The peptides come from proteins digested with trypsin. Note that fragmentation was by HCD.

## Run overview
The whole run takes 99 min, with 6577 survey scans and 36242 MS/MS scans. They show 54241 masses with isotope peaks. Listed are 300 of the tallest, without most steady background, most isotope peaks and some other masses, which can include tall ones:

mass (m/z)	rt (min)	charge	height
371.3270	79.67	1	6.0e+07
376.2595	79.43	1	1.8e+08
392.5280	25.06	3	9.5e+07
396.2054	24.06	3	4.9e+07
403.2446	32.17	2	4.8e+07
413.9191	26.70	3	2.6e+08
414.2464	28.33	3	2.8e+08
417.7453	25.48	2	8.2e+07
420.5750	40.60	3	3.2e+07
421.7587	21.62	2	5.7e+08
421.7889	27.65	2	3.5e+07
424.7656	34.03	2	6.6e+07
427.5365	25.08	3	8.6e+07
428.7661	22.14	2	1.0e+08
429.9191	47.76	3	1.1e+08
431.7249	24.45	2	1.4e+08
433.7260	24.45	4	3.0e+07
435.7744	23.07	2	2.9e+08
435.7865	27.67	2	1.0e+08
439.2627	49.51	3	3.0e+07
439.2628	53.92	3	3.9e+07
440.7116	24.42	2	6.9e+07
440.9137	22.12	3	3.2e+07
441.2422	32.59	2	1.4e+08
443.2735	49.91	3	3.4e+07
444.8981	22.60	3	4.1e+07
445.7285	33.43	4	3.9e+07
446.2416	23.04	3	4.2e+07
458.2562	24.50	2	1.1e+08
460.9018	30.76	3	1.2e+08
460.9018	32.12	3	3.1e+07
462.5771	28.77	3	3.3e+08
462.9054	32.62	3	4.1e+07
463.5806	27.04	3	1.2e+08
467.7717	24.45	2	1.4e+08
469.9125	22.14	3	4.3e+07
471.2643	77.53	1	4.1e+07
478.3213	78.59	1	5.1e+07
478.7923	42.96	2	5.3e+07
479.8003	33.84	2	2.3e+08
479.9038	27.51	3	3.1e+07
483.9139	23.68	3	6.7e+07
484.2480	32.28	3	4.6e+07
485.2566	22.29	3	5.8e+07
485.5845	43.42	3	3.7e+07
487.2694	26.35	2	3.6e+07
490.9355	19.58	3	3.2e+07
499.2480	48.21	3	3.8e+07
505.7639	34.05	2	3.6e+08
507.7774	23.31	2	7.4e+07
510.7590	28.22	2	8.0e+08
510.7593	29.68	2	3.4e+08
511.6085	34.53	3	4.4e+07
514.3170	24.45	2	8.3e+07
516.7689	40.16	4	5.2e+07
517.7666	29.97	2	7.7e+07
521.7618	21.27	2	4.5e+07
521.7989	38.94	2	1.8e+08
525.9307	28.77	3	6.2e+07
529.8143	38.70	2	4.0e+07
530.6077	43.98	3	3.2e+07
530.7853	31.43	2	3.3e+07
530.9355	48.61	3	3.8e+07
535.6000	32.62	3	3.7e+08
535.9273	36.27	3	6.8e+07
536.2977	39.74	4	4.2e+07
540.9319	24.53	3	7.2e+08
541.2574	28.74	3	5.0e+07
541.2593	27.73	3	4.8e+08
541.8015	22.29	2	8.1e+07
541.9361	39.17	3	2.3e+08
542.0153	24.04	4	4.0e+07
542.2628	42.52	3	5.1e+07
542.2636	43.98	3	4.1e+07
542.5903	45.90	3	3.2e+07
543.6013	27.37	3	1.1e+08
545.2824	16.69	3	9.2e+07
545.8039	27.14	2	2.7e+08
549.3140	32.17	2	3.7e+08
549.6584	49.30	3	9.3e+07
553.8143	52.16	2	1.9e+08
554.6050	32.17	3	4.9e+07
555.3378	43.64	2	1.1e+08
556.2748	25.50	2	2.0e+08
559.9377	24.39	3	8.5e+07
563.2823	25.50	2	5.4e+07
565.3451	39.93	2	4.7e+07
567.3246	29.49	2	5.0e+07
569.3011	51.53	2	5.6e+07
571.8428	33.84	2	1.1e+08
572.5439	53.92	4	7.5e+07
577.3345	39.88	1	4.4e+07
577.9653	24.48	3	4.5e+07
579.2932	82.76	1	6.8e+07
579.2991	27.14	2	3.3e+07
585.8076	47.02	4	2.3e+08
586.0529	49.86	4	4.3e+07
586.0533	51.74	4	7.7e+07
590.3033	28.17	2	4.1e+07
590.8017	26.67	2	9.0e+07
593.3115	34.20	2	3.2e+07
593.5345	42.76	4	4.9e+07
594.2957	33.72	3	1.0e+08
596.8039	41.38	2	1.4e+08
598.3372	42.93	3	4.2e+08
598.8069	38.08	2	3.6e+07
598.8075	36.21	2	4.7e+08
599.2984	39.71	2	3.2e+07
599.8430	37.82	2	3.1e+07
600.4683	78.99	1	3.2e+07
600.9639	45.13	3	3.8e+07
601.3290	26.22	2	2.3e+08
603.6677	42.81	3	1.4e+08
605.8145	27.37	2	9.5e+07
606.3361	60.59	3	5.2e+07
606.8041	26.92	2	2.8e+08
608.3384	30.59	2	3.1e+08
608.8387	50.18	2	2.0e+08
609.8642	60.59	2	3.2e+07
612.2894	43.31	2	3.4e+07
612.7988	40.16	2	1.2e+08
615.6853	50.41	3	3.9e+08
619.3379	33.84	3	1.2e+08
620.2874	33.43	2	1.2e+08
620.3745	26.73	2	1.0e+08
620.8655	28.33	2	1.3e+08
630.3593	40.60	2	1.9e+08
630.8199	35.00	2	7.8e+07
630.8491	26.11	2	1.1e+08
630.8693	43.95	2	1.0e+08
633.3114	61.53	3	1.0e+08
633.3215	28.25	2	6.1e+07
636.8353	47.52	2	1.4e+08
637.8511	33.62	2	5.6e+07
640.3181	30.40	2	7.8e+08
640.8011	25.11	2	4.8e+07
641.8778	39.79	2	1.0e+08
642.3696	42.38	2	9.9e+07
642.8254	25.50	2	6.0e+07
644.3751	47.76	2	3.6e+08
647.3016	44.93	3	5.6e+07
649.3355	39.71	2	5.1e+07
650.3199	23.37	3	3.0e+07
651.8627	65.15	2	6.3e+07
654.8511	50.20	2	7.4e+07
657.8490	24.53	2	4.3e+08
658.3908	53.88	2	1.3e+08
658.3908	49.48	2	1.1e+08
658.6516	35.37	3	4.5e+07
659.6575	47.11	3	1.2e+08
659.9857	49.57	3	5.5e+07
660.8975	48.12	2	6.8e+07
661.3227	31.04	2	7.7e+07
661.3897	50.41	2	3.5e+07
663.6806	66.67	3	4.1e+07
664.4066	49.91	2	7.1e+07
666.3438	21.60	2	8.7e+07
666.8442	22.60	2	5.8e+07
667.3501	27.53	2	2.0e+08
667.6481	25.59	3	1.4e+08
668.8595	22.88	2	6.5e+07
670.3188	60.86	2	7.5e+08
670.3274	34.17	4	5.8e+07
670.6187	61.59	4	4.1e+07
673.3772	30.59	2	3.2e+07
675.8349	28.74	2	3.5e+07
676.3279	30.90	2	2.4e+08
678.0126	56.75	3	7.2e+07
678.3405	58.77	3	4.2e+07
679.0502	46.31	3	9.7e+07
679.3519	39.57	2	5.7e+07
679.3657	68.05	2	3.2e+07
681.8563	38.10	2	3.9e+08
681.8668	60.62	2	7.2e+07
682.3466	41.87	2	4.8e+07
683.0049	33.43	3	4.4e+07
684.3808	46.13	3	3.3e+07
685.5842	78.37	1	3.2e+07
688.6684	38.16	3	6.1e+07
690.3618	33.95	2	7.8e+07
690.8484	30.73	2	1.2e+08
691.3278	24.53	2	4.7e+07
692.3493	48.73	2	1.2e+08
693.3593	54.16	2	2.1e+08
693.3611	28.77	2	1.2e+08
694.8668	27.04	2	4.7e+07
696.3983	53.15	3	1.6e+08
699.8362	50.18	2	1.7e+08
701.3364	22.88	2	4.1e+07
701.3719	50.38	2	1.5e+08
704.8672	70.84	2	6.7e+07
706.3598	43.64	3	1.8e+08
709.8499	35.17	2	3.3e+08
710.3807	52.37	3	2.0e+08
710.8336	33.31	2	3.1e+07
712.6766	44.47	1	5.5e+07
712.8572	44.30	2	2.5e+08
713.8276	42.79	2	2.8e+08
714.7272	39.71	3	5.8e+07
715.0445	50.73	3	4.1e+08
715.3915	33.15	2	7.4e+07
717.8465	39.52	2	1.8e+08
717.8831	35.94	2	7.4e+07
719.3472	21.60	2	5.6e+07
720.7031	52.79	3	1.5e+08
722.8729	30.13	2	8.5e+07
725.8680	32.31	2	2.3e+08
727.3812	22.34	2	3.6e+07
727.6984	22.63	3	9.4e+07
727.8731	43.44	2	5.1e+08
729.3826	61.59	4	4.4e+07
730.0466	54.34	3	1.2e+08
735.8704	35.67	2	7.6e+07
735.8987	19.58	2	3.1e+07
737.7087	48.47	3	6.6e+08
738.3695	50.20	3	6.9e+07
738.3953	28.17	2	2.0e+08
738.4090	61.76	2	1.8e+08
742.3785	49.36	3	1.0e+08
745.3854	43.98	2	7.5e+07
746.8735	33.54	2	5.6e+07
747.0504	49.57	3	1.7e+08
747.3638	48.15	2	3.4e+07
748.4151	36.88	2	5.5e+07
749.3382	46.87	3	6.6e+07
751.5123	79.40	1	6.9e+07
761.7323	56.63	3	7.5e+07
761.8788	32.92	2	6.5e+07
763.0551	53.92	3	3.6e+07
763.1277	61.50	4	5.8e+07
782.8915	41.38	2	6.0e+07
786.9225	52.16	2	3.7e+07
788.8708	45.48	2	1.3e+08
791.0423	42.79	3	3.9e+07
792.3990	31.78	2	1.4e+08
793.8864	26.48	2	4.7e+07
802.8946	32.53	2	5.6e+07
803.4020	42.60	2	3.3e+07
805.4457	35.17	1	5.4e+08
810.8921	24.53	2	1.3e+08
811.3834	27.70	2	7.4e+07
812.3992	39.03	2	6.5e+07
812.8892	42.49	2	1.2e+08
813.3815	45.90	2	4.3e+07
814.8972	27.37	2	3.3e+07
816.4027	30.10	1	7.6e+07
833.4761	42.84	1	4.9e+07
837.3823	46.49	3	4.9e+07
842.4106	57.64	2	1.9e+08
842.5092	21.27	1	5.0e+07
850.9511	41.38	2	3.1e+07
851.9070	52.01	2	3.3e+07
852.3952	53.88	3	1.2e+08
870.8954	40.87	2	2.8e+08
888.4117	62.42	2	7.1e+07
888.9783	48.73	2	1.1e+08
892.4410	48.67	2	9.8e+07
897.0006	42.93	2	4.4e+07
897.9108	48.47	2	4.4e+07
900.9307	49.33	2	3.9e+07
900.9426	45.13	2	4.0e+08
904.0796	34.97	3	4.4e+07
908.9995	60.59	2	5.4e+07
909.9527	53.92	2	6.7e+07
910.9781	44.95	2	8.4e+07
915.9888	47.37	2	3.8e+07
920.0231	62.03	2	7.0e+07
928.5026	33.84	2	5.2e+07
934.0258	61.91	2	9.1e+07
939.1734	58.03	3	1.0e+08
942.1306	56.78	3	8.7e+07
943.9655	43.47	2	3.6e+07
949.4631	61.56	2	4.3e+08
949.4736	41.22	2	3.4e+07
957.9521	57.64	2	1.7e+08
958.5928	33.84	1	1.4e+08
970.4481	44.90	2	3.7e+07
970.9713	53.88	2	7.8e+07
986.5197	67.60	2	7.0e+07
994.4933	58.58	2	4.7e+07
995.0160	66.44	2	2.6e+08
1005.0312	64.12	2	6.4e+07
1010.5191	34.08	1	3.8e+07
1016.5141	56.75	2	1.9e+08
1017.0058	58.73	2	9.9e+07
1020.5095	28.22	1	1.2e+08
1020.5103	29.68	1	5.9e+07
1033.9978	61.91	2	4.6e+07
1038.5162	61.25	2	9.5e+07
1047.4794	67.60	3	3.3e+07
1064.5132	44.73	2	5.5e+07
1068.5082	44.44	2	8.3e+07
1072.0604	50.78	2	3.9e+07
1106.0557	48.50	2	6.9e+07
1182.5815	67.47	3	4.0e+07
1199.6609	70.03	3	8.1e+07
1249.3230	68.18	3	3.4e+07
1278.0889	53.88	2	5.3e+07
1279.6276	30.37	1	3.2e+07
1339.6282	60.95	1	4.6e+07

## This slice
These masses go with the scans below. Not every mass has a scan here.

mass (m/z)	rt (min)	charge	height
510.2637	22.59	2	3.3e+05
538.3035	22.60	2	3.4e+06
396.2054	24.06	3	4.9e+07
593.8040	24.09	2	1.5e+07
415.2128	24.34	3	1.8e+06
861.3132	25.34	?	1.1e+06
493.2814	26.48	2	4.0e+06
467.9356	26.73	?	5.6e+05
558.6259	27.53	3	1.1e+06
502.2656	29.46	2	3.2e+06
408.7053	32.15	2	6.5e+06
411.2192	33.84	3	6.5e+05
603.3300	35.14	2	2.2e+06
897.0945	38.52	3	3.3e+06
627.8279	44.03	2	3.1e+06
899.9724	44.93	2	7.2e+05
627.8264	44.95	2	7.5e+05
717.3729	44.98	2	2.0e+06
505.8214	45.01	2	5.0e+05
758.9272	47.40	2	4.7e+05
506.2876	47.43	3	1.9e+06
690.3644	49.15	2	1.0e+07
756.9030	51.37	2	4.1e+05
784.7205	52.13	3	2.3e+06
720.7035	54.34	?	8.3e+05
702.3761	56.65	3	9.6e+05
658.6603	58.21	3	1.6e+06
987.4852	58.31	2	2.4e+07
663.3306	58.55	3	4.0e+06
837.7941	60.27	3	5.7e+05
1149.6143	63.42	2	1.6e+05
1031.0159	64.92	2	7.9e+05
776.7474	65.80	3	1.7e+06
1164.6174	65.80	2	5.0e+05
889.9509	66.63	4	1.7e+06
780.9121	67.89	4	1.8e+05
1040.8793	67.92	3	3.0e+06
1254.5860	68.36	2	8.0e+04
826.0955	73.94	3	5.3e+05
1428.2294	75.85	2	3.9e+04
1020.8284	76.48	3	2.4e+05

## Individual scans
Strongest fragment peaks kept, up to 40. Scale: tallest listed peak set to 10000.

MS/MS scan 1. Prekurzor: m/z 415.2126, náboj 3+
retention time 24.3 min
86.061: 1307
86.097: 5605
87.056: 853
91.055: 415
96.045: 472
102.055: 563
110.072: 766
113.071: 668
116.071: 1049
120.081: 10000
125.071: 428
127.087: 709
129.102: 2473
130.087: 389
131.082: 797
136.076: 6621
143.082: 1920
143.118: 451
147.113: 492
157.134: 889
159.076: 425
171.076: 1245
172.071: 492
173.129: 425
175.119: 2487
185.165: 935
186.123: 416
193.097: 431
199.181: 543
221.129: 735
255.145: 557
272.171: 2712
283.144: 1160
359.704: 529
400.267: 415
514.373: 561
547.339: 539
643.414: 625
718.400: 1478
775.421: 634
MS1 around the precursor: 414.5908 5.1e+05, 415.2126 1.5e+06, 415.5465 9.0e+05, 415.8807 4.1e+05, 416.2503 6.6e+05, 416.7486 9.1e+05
Ion assignments: no ion series assigned
Interpretation: no reliable match

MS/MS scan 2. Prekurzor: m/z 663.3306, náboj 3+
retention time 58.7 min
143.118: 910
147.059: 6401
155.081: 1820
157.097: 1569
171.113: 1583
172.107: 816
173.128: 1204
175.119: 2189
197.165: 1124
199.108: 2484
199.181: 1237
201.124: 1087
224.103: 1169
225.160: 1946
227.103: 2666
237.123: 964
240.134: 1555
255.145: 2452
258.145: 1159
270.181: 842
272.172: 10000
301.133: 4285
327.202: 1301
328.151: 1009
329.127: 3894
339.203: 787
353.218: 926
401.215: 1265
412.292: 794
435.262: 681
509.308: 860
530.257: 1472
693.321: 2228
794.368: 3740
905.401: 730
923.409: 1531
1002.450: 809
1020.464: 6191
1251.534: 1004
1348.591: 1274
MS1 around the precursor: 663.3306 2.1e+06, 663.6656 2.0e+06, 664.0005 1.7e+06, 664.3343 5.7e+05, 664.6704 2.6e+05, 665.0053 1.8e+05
Ion assignments:
- 143.118: int. LG-CO
- 155.081: int. PG
- 157.097: b2+
- 171.113: int. LG
- 173.128: int. LS-CO
- 175.119: y1+
- 199.108: int. PE-CO
- 201.124: int. LS
- 227.103: int. PE
- 240.134: int. GLS-H2O
- 255.145: y2-NH3+
- 258.145: int. GLS
- 270.181: b3+
- 272.172: y2+
- 327.202: b4+
- 328.151: int. PET
- 329.127: int. PGC(pam)
- 401.215: y3+
- 509.308: b6-H2O+
- 530.257: y4+
- 693.321: y5+
- 794.368: y6+
- 905.401: y7-H2O+
- 923.409: y7+
- 1002.450: y8-H2O+
- 1020.464: y8+
- 1251.534: y10+
- 1348.591: y11+
Interpretation: GVLGLSLPGC(pam)PETYEEPR - 0.75

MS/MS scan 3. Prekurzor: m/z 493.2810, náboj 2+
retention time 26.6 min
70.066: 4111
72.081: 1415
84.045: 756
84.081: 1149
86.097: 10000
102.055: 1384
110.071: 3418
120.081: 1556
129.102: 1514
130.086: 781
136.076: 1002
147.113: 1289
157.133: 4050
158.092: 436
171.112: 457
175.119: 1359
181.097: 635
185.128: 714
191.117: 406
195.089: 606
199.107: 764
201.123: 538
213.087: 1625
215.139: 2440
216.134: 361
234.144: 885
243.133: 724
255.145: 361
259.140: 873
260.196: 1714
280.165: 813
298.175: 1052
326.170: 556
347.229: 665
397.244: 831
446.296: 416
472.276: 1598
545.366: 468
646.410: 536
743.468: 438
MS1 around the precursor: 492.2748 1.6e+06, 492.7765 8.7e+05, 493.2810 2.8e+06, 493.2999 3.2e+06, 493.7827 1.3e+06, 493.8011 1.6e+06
Ion assignments:
- 70.066: imm(P)
- 72.081: imm(V)
- 84.045: imm(E-H2O)
- 84.081: imm(K-NH3)
- 86.097: imm(L/I)
- 102.055: imm(E)
- 129.102: y1-H2O+
- 130.086: y1-NH3+
- 147.113: y1+
- 157.133: a2+
- 185.128: b2+
- 201.123: int. TV
- 213.087: int. PD
- 215.139: int. IE-CO
- 243.133: int. IE
- 260.196: y2+
- 280.165: int. TVP-H2O
- 298.175: int. TVP
- 326.170: int. PDL
- 472.276: y4+
Interpretation: AIETVPDLK - 0.95

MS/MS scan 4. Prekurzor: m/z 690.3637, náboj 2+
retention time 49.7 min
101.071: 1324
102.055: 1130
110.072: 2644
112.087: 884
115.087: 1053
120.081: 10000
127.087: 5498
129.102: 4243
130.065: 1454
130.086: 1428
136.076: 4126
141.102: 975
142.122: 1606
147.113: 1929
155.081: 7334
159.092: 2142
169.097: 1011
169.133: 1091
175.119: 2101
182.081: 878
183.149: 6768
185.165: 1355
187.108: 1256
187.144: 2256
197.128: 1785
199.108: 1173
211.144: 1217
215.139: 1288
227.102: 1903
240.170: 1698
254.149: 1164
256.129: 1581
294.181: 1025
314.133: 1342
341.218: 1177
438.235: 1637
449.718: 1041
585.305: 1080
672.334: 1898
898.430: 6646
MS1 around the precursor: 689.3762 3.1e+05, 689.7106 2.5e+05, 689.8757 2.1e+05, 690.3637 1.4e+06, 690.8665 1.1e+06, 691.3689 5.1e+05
Ion assignments:
- 102.055: imm(E)
- 120.081: imm(F)
- 129.102: y1-H2O+
- 130.086: y1-NH3+
- 147.113: y1+
- 187.144: a2+
- 197.128: b2-H2O+
- 215.139: b2+
- 254.149: b3-H2O+
- 256.129: int. TGP
- 294.181: y2+
- 314.133: int. PES
- 438.235: y4+
- 449.718: y8++
- 585.305: y5+
- 672.334: y6+
- 898.430: y8+
Interpretation: LTGPIPESFGSFK - 0.99

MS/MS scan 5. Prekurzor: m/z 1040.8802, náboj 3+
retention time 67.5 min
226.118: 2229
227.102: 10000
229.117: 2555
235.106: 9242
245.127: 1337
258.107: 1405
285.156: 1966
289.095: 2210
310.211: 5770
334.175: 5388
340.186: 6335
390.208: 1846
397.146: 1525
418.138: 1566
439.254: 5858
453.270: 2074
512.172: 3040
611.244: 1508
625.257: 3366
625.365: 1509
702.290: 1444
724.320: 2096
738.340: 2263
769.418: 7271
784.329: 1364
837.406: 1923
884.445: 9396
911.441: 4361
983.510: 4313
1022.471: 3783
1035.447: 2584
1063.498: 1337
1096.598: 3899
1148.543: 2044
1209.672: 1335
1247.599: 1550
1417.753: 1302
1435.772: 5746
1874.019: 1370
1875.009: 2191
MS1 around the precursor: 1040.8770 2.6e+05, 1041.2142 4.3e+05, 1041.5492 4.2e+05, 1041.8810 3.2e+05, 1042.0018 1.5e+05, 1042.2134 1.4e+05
Ion assignments:
- 227.102: int. EP
- 229.117: int. VE
- 235.106: b2+
- 258.107: int. QE
- 285.156: int. NGL
- 289.095: int. C(cam)Q
- 310.211: int. LVP
- 334.175: b3+
- 340.186: int. PEI
- 397.146: int. DGSH
- 418.138: int. C(cam)QE
- 439.254: int. PIVE
- 453.270: int. PEIL
- 625.365: y5+
- 769.418: y7+
- 884.445: y8+
- 983.510: y9+
- 1035.447: b9+
- 1096.598: y10+
- 1148.543: b10+
- 1209.672: y11+
- 1247.599: b11+
- 1417.753: y13-H2O+
- 1435.772: y13+
- 1874.019: y17+
- 1875.009: y17+ 13C
Interpretation: YAVIC(cam)QENGLVPIVEPEILVDGSHDILK - 0.90

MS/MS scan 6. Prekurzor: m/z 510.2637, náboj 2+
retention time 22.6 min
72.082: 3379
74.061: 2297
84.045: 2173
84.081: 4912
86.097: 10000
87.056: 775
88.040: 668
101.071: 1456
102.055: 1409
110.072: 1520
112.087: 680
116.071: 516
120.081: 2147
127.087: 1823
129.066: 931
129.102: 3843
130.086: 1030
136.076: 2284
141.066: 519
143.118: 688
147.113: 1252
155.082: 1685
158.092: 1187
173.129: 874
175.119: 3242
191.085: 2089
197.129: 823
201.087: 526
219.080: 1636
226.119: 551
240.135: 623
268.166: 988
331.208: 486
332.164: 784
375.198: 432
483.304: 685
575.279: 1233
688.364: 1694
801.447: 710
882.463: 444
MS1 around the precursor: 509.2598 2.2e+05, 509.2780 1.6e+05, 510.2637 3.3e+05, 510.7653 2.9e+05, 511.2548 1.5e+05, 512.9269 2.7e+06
Ion assignments:
- 84.045: imm(E-H2O)
- 86.097: imm(L/I)
- 102.055: imm(E)
- 112.087: imm(R-NH3)
- 155.082: b2-CH4SO+
- 158.092: y1-NH3+
- 175.119: y1+
- 191.085: a2+
- 219.080: b2+
- 268.166: b3-CH4SO+
- 332.164: b3+
- 375.198: y3+
- 575.279: y5+
- 688.364: y6+
- 801.447: y7+
Interpretation: M(ox)ALLAEAER - 0.99

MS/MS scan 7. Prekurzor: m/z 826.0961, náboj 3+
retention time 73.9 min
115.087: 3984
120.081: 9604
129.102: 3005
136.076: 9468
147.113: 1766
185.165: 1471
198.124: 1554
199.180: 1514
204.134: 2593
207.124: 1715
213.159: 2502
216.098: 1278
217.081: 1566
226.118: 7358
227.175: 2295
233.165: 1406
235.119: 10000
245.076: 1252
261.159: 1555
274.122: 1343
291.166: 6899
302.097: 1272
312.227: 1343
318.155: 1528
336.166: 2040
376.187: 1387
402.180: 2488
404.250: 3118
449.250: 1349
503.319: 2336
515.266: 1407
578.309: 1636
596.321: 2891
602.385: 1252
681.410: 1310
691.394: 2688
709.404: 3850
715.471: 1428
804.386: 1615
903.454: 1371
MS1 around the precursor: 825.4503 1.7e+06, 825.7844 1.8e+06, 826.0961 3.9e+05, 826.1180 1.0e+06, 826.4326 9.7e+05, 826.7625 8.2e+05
Ion assignments:
- 120.081: imm(F)
- 129.102: y1-H2O+
- 147.113: y1+
- 274.122: b2+
- 291.166: y3+
- 402.180: b3+
- 515.266: b4+
- 804.386: y8+
- 903.454: y9+
Interpretation: LC(cam)QLLDEFSQILIVNADNVGSK - 0.90

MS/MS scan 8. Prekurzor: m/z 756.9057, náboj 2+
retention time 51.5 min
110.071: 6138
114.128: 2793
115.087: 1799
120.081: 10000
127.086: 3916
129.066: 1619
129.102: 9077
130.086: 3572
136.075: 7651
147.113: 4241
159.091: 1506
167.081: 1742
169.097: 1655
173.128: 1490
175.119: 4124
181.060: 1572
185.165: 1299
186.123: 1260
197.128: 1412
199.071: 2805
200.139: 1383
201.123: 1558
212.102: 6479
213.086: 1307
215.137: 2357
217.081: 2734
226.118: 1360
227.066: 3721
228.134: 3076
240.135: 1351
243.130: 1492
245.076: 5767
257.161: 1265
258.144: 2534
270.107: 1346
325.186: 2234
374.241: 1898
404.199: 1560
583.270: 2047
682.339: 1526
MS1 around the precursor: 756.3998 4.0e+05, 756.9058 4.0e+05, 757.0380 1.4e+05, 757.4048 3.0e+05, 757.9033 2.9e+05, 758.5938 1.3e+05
Ion assignments:
- 129.102: y1-H2O+
- 130.086: y1-NH3+
- 147.113: y1+
- 217.081: a2+
- 227.066: b2-H2O+
- 245.076: b2+
- 257.161: y2-H2O+
- 258.144: y2-NH3+
- 325.186: int. PNL
- 374.241: y3+
- 583.270: int. PNLEE
- 682.339: int. PNLEEV
Interpretation: EDVPNLEEVIVQK isolated at M+1 - 0.45

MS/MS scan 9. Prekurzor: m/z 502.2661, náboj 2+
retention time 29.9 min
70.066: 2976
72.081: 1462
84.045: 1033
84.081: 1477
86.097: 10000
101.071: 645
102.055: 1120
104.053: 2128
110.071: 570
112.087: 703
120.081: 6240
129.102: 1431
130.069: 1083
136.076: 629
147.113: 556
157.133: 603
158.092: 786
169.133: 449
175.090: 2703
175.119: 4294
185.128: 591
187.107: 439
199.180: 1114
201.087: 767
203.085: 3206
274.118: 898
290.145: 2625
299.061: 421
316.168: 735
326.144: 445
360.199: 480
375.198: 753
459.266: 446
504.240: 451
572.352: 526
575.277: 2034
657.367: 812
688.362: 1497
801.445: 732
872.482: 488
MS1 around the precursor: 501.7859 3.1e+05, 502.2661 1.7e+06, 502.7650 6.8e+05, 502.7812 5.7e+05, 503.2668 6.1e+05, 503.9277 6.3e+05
Relative to scan 6, the neutral mass is about 16.00 Da lighter. The peaks in common include scan 6's y1+, y3+, y5+, y6+ and y7+. Shifted by that mass: scan 6's b2+ to 203.085, b3+ to 316.168.
Ion assignments:
- 84.045: imm(E-H2O)
- 86.097: imm(L/I)
- 102.055: imm(E)
- 104.053: imm(M)
- 112.087: imm(R-NH3)
- 157.133: int. AL-CO
- 158.092: y1-NH3+
- 175.090: a2+
- 175.119: y1+
- 185.128: int. AL
- 201.087: int. AE
- 203.085: b2+
- 316.168: b3+
- 375.198: y3+
- 504.240: y4+
- 575.277: y5+
- 688.362: y6+
- 801.445: y7+
- 872.482: y8+
Interpretation: MALLAEAER - 0.99

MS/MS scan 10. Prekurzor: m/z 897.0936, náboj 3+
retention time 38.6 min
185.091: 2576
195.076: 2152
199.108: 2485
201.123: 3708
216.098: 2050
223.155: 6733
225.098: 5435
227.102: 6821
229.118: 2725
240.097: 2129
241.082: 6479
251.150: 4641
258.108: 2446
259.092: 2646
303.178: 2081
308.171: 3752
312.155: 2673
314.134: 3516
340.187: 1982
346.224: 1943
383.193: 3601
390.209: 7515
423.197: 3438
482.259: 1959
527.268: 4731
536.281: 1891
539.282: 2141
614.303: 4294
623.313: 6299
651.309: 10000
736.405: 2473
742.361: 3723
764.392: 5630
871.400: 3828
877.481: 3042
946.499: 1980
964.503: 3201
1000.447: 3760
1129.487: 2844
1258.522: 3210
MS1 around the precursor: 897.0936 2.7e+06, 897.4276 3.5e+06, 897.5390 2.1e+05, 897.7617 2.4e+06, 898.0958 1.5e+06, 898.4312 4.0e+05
Ion assignments:
- 185.091: int. SP
- 199.108: int. PE-CO
- 201.123: a2+
- 216.098: int. QS
- 223.155: int. LH-CO
- 225.098: int. SH
- 227.102: int. PE
- 229.118: b2+
- 240.097: int. QE-H2O
- 241.082: int. EE-H2O
- 251.150: int. LH
- 258.108: int. QE
- 259.092: int. EE
- 303.178: y2+
- 308.171: int. GLH
- 314.134: int. SPE
- 340.187: int. PEL
- 390.209: y3+
- 423.197: int. DGLH
- 527.268: y4+
- 614.303: y5+
- 623.313: a6+
- 651.309: b6+
- 742.361: y6+
- 764.392: b7+
- 871.400: y7+
- 877.481: b8+
- 946.499: b9-H2O+
- 964.503: b9+
- 1000.447: y8+
- 1129.487: y9+
- 1258.522: y10+
Interpretation: VEDGLHIISPELQEEEEQSHSQR - 0.99

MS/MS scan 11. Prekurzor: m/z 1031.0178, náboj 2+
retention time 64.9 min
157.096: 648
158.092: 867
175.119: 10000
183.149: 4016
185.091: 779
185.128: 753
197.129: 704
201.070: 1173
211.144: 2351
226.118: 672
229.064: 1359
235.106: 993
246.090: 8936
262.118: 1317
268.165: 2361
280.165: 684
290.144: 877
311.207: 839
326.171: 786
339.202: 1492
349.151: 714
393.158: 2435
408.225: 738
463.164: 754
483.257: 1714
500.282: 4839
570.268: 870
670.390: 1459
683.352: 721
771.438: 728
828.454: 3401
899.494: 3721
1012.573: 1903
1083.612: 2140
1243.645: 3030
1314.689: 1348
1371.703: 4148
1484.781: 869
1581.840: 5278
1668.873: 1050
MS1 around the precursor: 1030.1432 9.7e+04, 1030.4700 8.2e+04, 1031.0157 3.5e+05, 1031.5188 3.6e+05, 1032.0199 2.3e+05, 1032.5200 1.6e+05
Ion assignments:
- 157.096: int. SP-CO
- 158.092: y1-NH3+
- 175.119: y1+
- 183.149: int. PL-CO
- 185.091: int. SP
- 185.128: int. AL
- 211.144: int. PL
- 229.064: b2-NH3+
- 235.106: int. FS
- 246.090: b2+
- 262.118: int. NF
- 268.165: int. PLG
- 290.144: y2+
- 326.171: int. PID
- 339.202: int. PLGA
- 349.151: int. NFS
- 393.158: b3+
- 463.164: b4-NH3+
- 483.257: y4-NH3+
- 500.282: y4+
- 570.268: int. PLGAC(cam)A
- 670.390: y6+
- 771.438: y7+
- 828.454: y8+
- 899.494: y9+
- 1012.573: y10+
- 1083.612: y11+
- 1243.645: y12+
- 1314.689: y13+
- 1371.703: y14+
- 1484.781: y15+
- 1581.840: y16+
- 1668.873: y17+
Interpretation: MNFSPLGAC(cam)ALAGTGLPIDR - 0.99

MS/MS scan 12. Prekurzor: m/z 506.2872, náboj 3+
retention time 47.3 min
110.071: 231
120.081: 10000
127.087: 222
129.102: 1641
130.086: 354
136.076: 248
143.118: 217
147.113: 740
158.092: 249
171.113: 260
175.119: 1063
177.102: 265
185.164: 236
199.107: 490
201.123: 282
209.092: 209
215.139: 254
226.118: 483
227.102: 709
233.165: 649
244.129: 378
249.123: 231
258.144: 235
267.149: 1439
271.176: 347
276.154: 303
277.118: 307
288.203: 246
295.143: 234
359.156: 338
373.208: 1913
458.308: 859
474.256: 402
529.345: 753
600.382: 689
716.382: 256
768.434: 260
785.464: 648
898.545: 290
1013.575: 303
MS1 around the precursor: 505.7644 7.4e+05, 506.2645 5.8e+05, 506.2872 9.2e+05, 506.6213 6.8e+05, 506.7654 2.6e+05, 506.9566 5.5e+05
Ion assignments:
- 120.081: imm(F)
- 143.118: int. IG-CO
- 158.092: y1-NH3+
- 171.113: int. IG
- 175.119: y1+
- 233.165: a2+
- 244.129: b4-NH3++
- 271.176: y2-NH3+
- 288.203: y2+
- 359.156: int. DKD
- 458.308: y4+
- 529.345: y5+
- 600.382: y6+
- 768.434: y8-NH3+
- 785.464: y8+
- 898.545: y9+
- 1013.575: y10+
Interpretation: IFDKDIGQAAGLLR - 0.99

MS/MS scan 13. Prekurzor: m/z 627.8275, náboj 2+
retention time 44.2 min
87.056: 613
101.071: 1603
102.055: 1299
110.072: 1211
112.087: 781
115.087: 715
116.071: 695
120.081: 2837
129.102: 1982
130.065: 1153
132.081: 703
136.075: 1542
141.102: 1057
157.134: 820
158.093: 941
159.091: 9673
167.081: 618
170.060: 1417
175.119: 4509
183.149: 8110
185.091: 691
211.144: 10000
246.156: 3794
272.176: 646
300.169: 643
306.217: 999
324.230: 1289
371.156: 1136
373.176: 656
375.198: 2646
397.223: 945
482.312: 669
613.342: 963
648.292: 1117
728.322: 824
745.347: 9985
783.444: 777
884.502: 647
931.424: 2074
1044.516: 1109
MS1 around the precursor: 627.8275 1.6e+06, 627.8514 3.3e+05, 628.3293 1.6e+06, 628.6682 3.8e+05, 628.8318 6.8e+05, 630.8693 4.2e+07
Ion assignments:
- 102.055: imm(E)
- 112.087: imm(R-NH3)
- 158.093: y1-NH3+
- 159.091: imm(W)
- 167.081: int. PS-H2O
- 175.119: y1+
- 183.149: a2+
- 185.091: int. PS
- 211.144: b2+
- 246.156: y2+
- 272.176: int. LW-CO
- 300.169: int. LW
- 306.217: b3-H2O+
- 324.230: b3+
- 371.156: int. PSAD
- 373.176: y7++
- 375.198: y3+
- 397.223: int. PLW
- 648.292: y6+
- 728.322: y7-NH3+
- 745.347: y7+
- 931.424: y8+
- 1044.516: y9+
Interpretation: LPLWPSADEAR - 0.99

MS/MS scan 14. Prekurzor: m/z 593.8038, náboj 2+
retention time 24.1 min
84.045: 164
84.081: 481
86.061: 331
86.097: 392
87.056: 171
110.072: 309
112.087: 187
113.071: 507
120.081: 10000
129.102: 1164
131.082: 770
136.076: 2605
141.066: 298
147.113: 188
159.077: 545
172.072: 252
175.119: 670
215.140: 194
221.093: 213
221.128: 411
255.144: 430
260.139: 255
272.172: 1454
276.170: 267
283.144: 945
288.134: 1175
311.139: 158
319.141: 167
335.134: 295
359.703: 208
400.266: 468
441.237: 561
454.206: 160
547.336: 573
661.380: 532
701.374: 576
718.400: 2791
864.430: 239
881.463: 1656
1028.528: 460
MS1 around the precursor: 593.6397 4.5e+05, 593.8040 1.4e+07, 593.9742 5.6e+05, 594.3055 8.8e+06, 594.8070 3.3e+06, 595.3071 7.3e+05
Ion assignments:
- 84.081: imm(K-NH3)
- 87.056: imm(N)
- 112.087: imm(R-NH3)
- 120.081: imm(F)
- 131.082: a2+
- 136.076: imm(Y)
- 141.066: b2-H2O+
- 159.077: b2+
- 172.072: int. GN
- 175.119: y1+
- 221.093: int. YG
- 255.144: y2-NH3+
- 272.172: y2+
- 276.170: int. FK
- 283.144: int. FY-CO
- 288.134: b3-H2O+
- 311.139: int. FY
- 319.141: int. GNF
- 335.134: int. YGN
- 359.703: y6++
- 400.266: y3+
- 441.237: y7++
- 547.336: y4+
- 661.380: y5+
- 701.374: y6-NH3+
- 718.400: y6+
- 864.430: y7-NH3+
- 881.463: y7+
- 1028.528: y8+
Interpretation: GTFYGNFKPR - 0.99

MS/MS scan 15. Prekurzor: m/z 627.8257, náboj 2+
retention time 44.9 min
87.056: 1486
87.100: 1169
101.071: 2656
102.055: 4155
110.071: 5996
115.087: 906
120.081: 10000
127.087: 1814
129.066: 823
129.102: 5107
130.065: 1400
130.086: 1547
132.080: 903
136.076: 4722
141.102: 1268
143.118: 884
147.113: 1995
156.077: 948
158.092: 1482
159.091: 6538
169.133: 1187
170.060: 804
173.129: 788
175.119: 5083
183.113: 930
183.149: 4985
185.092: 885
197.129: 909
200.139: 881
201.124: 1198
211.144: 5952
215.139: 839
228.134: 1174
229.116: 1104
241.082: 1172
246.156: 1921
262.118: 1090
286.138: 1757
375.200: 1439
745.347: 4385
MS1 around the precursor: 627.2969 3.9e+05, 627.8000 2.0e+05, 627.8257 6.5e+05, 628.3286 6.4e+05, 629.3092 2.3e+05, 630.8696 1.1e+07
The same precursor as scan 13. Recurring here: that scan's b2+, y1+, y2+, y3+ and y7+.
Ion assignments:
- 102.055: imm(E)
- 158.092: y1-NH3+
- 159.091: imm(W)
- 175.119: y1+
- 183.149: a2+
- 211.144: b2+
- 246.156: y2+
- 375.200: y3+
- 745.347: y7+
Interpretation: LPLWPSADEAR - 0.99

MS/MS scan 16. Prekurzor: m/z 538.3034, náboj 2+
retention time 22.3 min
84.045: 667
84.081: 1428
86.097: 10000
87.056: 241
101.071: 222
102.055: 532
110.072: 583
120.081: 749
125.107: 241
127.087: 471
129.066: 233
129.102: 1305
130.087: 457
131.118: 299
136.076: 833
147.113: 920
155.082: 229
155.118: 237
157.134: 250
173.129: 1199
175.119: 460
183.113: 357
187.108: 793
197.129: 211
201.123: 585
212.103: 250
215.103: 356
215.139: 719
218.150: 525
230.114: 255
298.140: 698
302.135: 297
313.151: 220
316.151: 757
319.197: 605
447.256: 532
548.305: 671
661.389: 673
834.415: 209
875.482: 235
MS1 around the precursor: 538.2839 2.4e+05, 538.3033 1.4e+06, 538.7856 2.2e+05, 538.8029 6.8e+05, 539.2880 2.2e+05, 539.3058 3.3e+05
Ion assignments:
- 84.081: imm(K-NH3)
- 86.097: imm(L/I)
- 101.071: int. GA-CO
- 129.066: int. GA
- 129.102: y1-H2O+
- 130.087: y1-NH3+
- 147.113: y1+
- 173.129: a2+
- 183.113: b2-H2O+
- 187.108: int. DV-CO
- 197.129: int. LT-H2O
- 201.123: b2+
- 212.103: int. TGA-H2O
- 215.103: int. DV
- 215.139: int. LT
- 218.150: y2+
- 230.114: int. TGA
- 298.140: b3-H2O+
- 302.135: int. SDV
- 316.151: b3+
- 319.197: y3+
- 447.256: y5+
- 548.305: y6+
- 661.389: y7+
- 875.482: y9+
Interpretation: LSDVLTGATAK - 0.99

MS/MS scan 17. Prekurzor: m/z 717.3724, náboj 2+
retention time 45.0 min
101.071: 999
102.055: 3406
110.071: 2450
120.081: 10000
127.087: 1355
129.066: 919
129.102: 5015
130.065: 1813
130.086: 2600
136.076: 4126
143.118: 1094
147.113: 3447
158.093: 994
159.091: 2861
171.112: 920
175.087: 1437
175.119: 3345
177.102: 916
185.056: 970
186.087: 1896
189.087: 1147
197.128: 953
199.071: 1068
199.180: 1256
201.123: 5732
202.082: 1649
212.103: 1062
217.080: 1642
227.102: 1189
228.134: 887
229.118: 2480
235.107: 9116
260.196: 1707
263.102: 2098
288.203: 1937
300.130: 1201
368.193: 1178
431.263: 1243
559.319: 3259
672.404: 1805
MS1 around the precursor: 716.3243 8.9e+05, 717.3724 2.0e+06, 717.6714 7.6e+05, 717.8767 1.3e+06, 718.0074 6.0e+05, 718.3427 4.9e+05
Ion assignments:
- 120.081: imm(F)
- 129.102: y1-H2O+
- 130.086: y1-NH3+
- 147.113: y1+
- 235.107: a2+
- 260.196: y2+
- 263.102: b2+
- 300.130: int. NAN
- 431.263: y4+
- 559.319: y6+
- 672.404: y7+
Interpretation: DFSNANLIGANGLK - 0.90

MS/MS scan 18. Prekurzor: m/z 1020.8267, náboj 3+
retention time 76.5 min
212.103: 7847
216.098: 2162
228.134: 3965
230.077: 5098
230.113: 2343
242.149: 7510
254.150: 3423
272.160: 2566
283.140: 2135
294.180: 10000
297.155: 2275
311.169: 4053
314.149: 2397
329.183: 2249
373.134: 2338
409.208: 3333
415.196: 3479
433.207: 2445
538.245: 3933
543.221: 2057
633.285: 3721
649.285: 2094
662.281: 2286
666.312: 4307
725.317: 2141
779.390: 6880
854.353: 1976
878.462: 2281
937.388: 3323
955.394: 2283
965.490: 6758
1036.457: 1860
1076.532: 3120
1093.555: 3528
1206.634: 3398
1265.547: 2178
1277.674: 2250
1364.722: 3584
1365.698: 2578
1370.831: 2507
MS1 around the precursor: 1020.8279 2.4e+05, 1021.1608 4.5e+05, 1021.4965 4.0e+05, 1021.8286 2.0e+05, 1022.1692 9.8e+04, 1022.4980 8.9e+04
Ion assignments:
- 212.103: int. QT-H2O
- 216.098: int. QS
- 228.134: int. VQ
- 230.077: b2+
- 230.113: int. QT
- 242.149: int. LQ
- 254.150: int. AIS-H2O
- 272.160: int. AIS
- 294.180: y2+
- 311.169: int. TVQ-H2O
- 329.183: int. TVQ
- 373.134: int. QED
- 409.208: y3+
- 433.207: int. PSFT
- 538.245: y4+
- 543.221: b5-H2O+
- 649.285: y5-NH3+
- 662.281: b6+
- 666.312: y5+
- 725.317: int. PSFTYE
- 779.390: y6+
- 878.462: y7+
- 965.490: y8+
- 1076.532: y9-NH3+
- 1093.555: y9+
- 1206.634: y10+
- 1265.547: b11-H2O+
- 1277.674: y11+
- 1364.722: y12+
Interpretation: NDPSFTYEETVQTAISALQSVLQEDFK - 0.99

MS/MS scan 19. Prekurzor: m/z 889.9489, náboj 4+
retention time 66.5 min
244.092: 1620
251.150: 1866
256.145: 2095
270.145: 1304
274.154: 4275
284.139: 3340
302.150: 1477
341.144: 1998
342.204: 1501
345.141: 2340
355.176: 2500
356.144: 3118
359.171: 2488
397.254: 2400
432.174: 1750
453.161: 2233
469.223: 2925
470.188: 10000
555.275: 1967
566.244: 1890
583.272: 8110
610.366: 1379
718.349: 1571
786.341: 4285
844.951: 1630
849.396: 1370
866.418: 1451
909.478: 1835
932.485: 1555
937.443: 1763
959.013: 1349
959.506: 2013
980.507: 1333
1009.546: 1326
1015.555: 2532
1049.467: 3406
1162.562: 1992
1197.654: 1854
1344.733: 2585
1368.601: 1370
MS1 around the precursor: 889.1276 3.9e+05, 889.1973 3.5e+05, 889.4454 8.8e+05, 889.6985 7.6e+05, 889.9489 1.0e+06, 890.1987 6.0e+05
Ion assignments:
- 244.092: int. GAD
- 341.144: b3+
- 356.144: int. PEE
- 397.254: y3+
- 453.161: b4-NH3+
- 470.188: b4+
- 555.275: a5+
- 566.244: b5-NH3+
- 583.272: b5+
- 610.366: y6+
- 844.951: y16++
- 866.418: b7+
- 909.478: y17++
- 959.013: y18++
- 1197.654: y11+
- 1344.733: y12+
Interpretation: NPEEIPWGEVGADFVVESTGVFTDKDKAAAHLK - 0.90

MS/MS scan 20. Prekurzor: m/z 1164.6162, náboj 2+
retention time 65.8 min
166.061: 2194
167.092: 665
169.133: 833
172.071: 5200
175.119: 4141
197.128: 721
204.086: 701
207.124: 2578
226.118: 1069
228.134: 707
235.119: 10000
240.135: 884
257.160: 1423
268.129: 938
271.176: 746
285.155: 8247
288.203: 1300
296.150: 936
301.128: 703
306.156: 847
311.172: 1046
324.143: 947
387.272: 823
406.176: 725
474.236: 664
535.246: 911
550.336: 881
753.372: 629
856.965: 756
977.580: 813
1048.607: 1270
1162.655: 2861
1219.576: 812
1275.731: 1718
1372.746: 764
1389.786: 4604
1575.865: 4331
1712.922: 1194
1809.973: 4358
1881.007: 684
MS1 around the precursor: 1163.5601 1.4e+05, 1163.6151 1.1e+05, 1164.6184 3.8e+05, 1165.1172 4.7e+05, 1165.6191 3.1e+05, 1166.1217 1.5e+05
Ion assignments:
- 172.071: b2+
- 175.119: y1+
- 207.124: int. PH-CO
- 228.134: int. NI
- 235.119: int. PH
- 257.160: a3+
- 268.129: b3-NH3+
- 271.176: y2-NH3+
- 285.155: b3+
- 288.203: y2+
- 296.150: int. HW-CO
- 301.128: int. WN
- 306.156: int. APH
- 324.143: int. HW
- 387.272: y3+
- 550.336: y4+
- 753.372: b7+
- 856.965: y14++
- 977.580: y8+
- 1048.607: y9+
- 1162.655: y10+
- 1275.731: y11+
- 1372.746: y12-NH3+
- 1389.786: y12+
- 1575.865: y13+
- 1712.922: y14+
- 1809.973: y15+
- 1881.007: y16+
Interpretation: NGIYAPHWNINANSLLYVIR - 0.99

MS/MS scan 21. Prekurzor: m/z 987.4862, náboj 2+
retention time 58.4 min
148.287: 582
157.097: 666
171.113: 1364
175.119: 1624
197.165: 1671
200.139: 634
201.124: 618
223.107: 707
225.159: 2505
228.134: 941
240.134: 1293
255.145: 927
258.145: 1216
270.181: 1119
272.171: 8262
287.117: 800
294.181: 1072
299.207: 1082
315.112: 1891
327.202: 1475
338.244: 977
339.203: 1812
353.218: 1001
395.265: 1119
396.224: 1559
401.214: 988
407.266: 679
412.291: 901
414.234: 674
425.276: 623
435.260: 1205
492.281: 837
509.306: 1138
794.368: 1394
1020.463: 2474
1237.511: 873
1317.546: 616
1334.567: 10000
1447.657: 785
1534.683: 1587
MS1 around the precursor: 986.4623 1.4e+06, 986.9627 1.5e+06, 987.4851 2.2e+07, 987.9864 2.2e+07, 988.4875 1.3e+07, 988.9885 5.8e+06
Ion assignments:
- 157.097: b2+
- 171.113: int. LG
- 175.119: y1+
- 201.124: int. LS
- 240.134: int. GLS-H2O
- 255.145: y2-NH3+
- 258.145: int. GLS
- 270.181: b3+
- 272.171: y2+
- 299.207: a4+
- 315.112: int. PGC(cam)
- 327.202: b4+
- 401.214: y3+
- 509.306: b6-H2O+
- 794.368: y6+
- 1020.463: y8+
- 1237.511: y10+
- 1317.546: y11-NH3+
- 1334.567: y11+
- 1447.657: y12+
- 1534.683: y13+
Interpretation: GVLGLSLPGC(cam)PETYEEPR - 0.99

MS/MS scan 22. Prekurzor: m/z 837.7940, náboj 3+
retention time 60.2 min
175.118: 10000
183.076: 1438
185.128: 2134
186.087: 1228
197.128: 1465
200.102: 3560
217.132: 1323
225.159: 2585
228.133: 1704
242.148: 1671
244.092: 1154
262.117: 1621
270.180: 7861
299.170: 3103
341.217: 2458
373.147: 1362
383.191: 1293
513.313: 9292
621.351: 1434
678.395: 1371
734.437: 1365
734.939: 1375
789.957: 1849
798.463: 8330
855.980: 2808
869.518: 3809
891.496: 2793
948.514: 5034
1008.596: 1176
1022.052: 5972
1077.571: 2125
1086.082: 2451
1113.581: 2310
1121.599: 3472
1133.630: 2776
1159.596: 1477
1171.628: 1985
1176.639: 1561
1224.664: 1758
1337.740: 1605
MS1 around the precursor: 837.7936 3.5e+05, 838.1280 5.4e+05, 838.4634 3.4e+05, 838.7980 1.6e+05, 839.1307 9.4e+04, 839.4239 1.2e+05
Ion assignments:
- 175.118: y1+
- 185.128: int. AL
- 186.087: int. NA
- 200.102: int. AQ
- 228.133: int. QV
- 242.148: int. QL
- 244.092: int. DQ
- 262.117: int. FN
- 270.180: b3+
- 299.170: int. VAQ
- 341.217: b4+
- 513.313: y9++
- 621.351: y11++
- 734.437: y13++
- 734.939: y13++ 13C
- 789.957: y14-NH3++
- 798.463: y14++
- 855.980: y15++
- 869.518: y8+
- 891.496: y16++
- 948.514: y17++
- 1008.596: y9-NH3+
- 1022.052: y18++
- 1077.571: y19-NH3++
- 1086.082: y19++
- 1121.599: y20++
- 1224.664: y11-NH3+
- 1337.740: y12-NH3+
Interpretation: AVVAQFNADQLLTDRPQVSALVR - 0.99

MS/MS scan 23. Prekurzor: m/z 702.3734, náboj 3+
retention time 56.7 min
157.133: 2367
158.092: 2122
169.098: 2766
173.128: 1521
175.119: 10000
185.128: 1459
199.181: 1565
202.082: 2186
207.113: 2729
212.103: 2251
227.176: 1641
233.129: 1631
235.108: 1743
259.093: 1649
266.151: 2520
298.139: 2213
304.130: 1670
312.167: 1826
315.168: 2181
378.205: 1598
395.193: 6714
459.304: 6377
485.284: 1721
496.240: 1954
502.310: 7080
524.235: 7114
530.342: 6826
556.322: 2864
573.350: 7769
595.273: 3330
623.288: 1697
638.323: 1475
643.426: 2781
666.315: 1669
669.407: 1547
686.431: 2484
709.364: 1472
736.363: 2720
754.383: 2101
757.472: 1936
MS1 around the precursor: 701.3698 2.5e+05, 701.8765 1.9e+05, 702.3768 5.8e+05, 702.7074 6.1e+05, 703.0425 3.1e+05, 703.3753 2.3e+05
Ion assignments:
- 158.092: y1-NH3+
- 175.119: y1+
- 266.151: int. PPA
- 298.139: int. PAE
- 378.205: int. TYL
- 395.193: int. PPAE
- 485.284: y4-NH3+
- 502.310: y4+
- 524.235: int. PPAEE
- 556.322: y5-NH3+
- 573.350: y5+
- 595.273: int. PPAEEA
- 623.288: b6-H2O+
- 669.407: y6-NH3+
- 686.431: y6+
- 736.363: b7-H2O+
- 754.383: b7+
- 757.472: y7+
Interpretation: VGYGTYLPPAEEAAIAGVK(carb)R - 0.40

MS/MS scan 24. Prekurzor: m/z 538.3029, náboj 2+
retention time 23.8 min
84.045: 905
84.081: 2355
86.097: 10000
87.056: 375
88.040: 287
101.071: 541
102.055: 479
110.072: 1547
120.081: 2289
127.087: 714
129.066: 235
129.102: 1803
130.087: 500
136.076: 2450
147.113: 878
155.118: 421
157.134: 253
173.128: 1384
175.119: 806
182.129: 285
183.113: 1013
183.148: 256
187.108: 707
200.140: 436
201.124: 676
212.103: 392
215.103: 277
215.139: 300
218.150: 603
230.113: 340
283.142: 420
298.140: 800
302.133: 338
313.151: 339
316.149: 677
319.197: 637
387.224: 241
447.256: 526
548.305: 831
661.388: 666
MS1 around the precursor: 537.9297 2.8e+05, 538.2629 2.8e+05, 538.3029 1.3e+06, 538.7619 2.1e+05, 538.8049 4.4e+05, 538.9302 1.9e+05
The same precursor as scan 16. The peaks in common include scan 16's b2+, b3+, y1+, y2+, y3+, y5+, y6+ and y7+.
Ion assignments:
- 84.081: imm(K-NH3)
- 86.097: imm(L/I)
- 88.040: imm(D)
- 101.071: int. GA-CO
- 129.066: int. GA
- 129.102: y1-H2O+
- 130.087: y1-NH3+
- 147.113: y1+
- 173.128: a2+
- 183.113: b2-H2O+
- 187.108: int. DV-CO
- 200.140: y2-H2O+
- 201.124: b2+
- 212.103: int. TGA-H2O
- 215.103: int. DV
- 215.139: int. LT
- 218.150: y2+
- 230.113: int. TGA
- 298.140: b3-H2O+
- 302.133: int. SDV
- 316.149: b3+
- 319.197: y3+
- 447.256: y5+
- 548.305: y6+
- 661.388: y7+
Interpretation: LSDVLTGATAK - 0.99

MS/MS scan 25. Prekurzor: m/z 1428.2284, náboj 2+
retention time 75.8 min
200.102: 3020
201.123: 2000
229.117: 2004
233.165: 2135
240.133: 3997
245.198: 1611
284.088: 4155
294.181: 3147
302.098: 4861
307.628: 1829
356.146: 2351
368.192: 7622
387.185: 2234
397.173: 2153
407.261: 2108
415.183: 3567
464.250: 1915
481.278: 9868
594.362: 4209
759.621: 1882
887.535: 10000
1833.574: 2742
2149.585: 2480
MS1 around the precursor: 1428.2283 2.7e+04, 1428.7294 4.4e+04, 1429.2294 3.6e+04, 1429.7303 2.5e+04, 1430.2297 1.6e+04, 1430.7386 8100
Ion assignments:
- 240.133: int. PAA
- 284.088: b3-H2O+
- 294.181: y2+
- 302.098: b3+
- 368.192: int. PAAQ
- 387.185: a4+
- 397.173: b4-H2O+
- 407.261: y3+
- 415.183: b4+
- 481.278: int. PAAQI
- 594.362: int. PAAQII
- 887.535: y8+
Interpretation: EGDLVYGVTNWEEYSLIPAAQIIFK - 0.60

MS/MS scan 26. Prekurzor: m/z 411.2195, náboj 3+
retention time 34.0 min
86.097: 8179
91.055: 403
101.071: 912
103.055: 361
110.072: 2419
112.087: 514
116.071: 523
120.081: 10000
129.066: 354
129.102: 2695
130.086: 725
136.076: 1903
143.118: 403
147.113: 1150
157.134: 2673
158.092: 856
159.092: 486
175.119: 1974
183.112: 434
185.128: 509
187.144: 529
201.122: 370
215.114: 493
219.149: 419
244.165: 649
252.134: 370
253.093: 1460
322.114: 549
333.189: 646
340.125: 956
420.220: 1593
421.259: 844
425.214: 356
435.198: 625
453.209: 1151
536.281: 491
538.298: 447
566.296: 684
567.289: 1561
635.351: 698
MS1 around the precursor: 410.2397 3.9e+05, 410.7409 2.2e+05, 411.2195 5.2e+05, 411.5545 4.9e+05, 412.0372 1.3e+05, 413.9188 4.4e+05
Ion assignments:
- 86.097: imm(L/I)
- 110.072: imm(H)
- 112.087: imm(R-NH3)
- 120.081: imm(F)
- 158.092: y1-NH3+
- 175.119: y1+
- 183.112: int. SL-H2O
- 201.122: int. SL
- 215.114: y2-NH3+
- 253.093: b2+
- 322.114: b3-H2O+
- 333.189: y3+
- 340.125: b3+
- 420.220: y4+
- 425.214: a4+
- 435.198: b4-H2O+
- 453.209: b4+
- 538.298: a5+
- 566.296: b5+
- 567.289: y5+
Interpretation: HDSLLVFSTGR - 0.99

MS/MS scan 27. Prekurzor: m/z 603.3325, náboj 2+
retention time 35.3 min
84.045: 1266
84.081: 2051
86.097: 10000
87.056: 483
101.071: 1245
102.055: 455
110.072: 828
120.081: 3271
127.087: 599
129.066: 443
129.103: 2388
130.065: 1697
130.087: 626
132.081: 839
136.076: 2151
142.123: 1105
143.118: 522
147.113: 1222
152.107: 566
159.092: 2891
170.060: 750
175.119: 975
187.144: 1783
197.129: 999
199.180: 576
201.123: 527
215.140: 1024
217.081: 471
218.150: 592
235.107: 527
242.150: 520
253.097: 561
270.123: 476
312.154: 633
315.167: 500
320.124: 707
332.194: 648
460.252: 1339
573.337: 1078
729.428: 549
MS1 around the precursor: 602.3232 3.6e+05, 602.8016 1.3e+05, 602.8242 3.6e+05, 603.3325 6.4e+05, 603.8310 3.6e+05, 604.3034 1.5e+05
Ion assignments:
- 84.081: imm(K-NH3)
- 86.097: imm(L/I)
- 87.056: imm(N)
- 101.071: int. GA-CO
- 120.081: imm(F)
- 129.066: int. GA
- 129.103: y1-H2O+
- 130.087: y1-NH3+
- 147.113: y1+
- 187.144: a2+
- 197.129: b2-H2O+
- 201.123: y2-NH3+
- 215.140: b2+
- 217.081: int. TD
- 218.150: y2+
- 242.150: int. IGA
- 312.154: b3-H2O+
- 315.167: y3-NH3+
- 320.124: int. DFG
- 332.194: y3+
- 460.252: y5+
- 573.337: y6+
- 729.428: y8+
Interpretation: LTDFGVIGANAK - 0.99

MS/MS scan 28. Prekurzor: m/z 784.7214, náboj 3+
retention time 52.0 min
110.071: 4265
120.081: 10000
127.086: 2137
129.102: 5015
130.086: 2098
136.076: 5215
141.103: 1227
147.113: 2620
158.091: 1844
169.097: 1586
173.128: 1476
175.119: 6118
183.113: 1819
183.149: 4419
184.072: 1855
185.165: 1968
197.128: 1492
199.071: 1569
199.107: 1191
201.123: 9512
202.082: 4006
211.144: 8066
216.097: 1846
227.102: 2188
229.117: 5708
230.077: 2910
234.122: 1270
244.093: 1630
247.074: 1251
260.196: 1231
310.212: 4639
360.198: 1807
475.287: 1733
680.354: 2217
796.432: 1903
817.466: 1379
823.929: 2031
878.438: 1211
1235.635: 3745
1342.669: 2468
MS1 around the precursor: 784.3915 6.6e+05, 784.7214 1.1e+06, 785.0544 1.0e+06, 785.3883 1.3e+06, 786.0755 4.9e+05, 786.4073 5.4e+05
Ion assignments:
- 120.081: imm(F)
- 158.091: y1-NH3+
- 175.119: y1+
- 201.123: a2+
- 229.117: b2+
- 310.212: int. VPL
- 360.198: y3+
- 680.354: b12++
- 823.929: y14++
- 878.438: y7+
- 1342.669: b12-NH3+
Interpretation: VEESNFSTVPLRDEFLENAR - 0.90

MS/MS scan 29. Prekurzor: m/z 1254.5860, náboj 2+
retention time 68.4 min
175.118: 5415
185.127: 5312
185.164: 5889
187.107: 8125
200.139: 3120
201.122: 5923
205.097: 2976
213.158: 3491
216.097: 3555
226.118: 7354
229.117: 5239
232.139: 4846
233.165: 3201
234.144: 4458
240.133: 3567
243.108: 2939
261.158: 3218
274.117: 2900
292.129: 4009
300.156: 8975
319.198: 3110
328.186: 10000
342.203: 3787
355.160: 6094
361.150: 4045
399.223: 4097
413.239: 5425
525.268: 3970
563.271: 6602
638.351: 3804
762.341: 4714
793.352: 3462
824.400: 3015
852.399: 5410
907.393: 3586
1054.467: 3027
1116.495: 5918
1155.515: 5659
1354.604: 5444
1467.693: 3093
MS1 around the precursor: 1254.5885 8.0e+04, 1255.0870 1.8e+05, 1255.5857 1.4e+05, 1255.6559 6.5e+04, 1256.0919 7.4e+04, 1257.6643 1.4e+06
Ion assignments:
- 187.107: b2+
- 200.139: y2-H2O+
- 201.122: y2-NH3+
- 274.117: int. SGF-H2O
- 292.129: int. SGF
- 319.198: y3+
- 563.271: y5+
- 793.352: y7+
- 907.393: y8+
- 1054.467: y9+
- 1155.515: y10+
- 1354.604: y12+
- 1467.693: y13+
Interpretation: SVLSGFSSEFLAQTFNTEEDTAK - 0.90

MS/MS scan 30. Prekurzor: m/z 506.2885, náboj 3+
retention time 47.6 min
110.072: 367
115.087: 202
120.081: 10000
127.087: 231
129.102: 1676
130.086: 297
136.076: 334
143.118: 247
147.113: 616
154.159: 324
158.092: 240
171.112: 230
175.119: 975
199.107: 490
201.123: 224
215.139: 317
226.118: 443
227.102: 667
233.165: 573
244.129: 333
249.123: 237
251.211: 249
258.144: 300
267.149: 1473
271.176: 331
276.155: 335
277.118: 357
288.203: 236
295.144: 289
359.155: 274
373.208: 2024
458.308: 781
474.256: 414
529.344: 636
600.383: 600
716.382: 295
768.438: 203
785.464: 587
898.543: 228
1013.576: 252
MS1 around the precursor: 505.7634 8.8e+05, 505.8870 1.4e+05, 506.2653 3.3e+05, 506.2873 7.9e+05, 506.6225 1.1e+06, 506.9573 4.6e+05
The same precursor as scan 12 and at about the same time. Shared peaks include that scan's y1+, y2+, y4+, y5+, y6+, y8+, y9+ and y10+.
Ion assignments:
- 120.081: imm(F)
- 143.118: int. IG-CO
- 158.092: y1-NH3+
- 171.112: int. IG
- 175.119: y1+
- 233.165: a2+
- 244.129: b4-NH3++
- 271.176: y2-NH3+
- 288.203: y2+
- 359.155: int. DKD
- 458.308: y4+
- 529.344: y5+
- 600.383: y6+
- 768.438: y8-NH3+
- 785.464: y8+
- 898.543: y9+
- 1013.576: y10+
Interpretation: IFDKDIGQAAGLLR - 0.99

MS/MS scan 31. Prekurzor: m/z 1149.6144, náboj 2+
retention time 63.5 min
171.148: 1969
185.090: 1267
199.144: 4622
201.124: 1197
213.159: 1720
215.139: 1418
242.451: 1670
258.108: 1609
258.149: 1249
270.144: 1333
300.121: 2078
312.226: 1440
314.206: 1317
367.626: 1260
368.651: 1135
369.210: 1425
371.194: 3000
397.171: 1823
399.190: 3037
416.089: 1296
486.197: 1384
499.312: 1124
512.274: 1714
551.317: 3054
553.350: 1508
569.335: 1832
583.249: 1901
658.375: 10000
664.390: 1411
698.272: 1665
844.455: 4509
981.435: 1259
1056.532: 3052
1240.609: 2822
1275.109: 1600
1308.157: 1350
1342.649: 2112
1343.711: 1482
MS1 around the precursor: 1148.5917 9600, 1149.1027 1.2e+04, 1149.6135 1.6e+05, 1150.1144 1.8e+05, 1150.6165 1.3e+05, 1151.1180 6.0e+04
Ion assignments:
- 171.148: a2+
- 199.144: b2+
- 300.121: int. SPD
- 312.226: b3+
- 314.206: int. VIT
- 369.210: int. AVTP
- 397.171: int. PSPD
- 486.197: int. SPDW
- 512.274: int. PSDVI
- 583.249: int. PSPDW
- 658.375: y6+
- 698.272: int. PDWPSD
- 844.455: y7+
- 1056.532: y9+
- 1240.609: y11+
Interpretation: VVITSSISAVTPSPDWPSDVIK - 0.90

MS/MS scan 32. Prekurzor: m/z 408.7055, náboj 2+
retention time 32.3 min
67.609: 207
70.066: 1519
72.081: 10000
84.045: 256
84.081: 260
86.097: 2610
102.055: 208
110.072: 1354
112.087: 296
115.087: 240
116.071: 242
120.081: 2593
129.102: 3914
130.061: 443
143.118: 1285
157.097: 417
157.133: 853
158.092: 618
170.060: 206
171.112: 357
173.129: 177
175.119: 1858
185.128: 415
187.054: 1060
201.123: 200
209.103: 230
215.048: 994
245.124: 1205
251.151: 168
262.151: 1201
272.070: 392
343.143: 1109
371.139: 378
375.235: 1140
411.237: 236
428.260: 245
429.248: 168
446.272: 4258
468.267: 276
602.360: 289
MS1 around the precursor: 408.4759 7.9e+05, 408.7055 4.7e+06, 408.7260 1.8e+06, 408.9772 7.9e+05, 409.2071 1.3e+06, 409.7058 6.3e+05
Ion assignments:
- 72.081: imm(V)
- 84.045: a1+
- 86.097: imm(L/I)
- 112.087: imm(R-NH3)
- 157.133: int. LA-CO
- 158.092: y1-NH3+
- 175.119: y1+
- 185.128: int. LA
- 245.124: y2-NH3+
- 262.151: y2+
- 272.070: b2+
- 343.143: a3+
- 371.139: b3+
- 428.260: y4-H2O+
- 429.248: y4-NH3+
- 446.272: y4+
Interpretation: (pyro)-QC(cam)VLASR - 0.45 / (pyro)-QC(cam)VIASR - 0.45
Mass alone cannot separate the I and L versions.

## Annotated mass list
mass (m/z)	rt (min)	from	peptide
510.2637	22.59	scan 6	M(ox)ALLAEAER
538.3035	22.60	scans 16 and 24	LSDVLTGATAK
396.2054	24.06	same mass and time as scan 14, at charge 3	GTFYGNFKPR
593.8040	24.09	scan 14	GTFYGNFKPR
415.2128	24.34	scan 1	unknown
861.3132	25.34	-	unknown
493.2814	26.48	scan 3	AIETVPDLK
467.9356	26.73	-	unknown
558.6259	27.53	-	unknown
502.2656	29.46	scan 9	MALLAEAER
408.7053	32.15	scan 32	(pyro)-QC(cam)VLASR (I or L uncertain)
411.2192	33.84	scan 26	HDSLLVFSTGR
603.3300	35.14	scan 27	LTDFGVIGANAK
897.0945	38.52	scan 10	VEDGLHIISPELQEEEEQSHSQR
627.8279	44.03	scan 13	LPLWPSADEAR
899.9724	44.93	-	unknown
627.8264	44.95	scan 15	LPLWPSADEAR
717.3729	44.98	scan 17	DFSNANLIGANGLK
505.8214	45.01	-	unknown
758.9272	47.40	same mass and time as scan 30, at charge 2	IFDKDIGQAAGLLR
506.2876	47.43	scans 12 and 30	IFDKDIGQAAGLLR
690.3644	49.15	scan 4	LTGPIPESFGSFK
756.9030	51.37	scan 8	EDVPNLEEVIVQK isolated at M+1 (only a guess)
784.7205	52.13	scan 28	VEESNFSTVPLRDEFLENAR
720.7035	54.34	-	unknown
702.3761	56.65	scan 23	VGYGTYLPPAEEAAIAGVK(carb)R (only a guess)
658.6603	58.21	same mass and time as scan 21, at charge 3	GVLGLSLPGC(cam)PETYEEPR
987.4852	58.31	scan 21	GVLGLSLPGC(cam)PETYEEPR
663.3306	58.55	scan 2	GVLGLSLPGC(pam)PETYEEPR (uncertain)
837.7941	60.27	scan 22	AVVAQFNADQLLTDRPQVSALVR
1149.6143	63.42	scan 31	VVITSSISAVTPSPDWPSDVIK
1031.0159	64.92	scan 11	MNFSPLGAC(cam)ALAGTGLPIDR
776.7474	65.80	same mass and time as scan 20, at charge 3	NGIYAPHWNINANSLLYVIR
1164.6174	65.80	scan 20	NGIYAPHWNINANSLLYVIR
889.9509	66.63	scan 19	NPEEIPWGEVGADFVVESTGVFTDKDKAAAHLK
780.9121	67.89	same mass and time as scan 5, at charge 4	YAVIC(cam)QENGLVPIVEPEILVDGSHDILK
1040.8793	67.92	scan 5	YAVIC(cam)QENGLVPIVEPEILVDGSHDILK
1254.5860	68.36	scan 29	SVLSGFSSEFLAQTFNTEEDTAK
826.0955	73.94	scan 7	LC(cam)QLLDEFSQILIVNADNVGSK
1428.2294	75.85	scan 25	EGDLVYGVTNWEEYSLIPAAQIIFK (uncertain)
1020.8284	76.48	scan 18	NDPSFTYEETVQTAISALQSVLQEDFK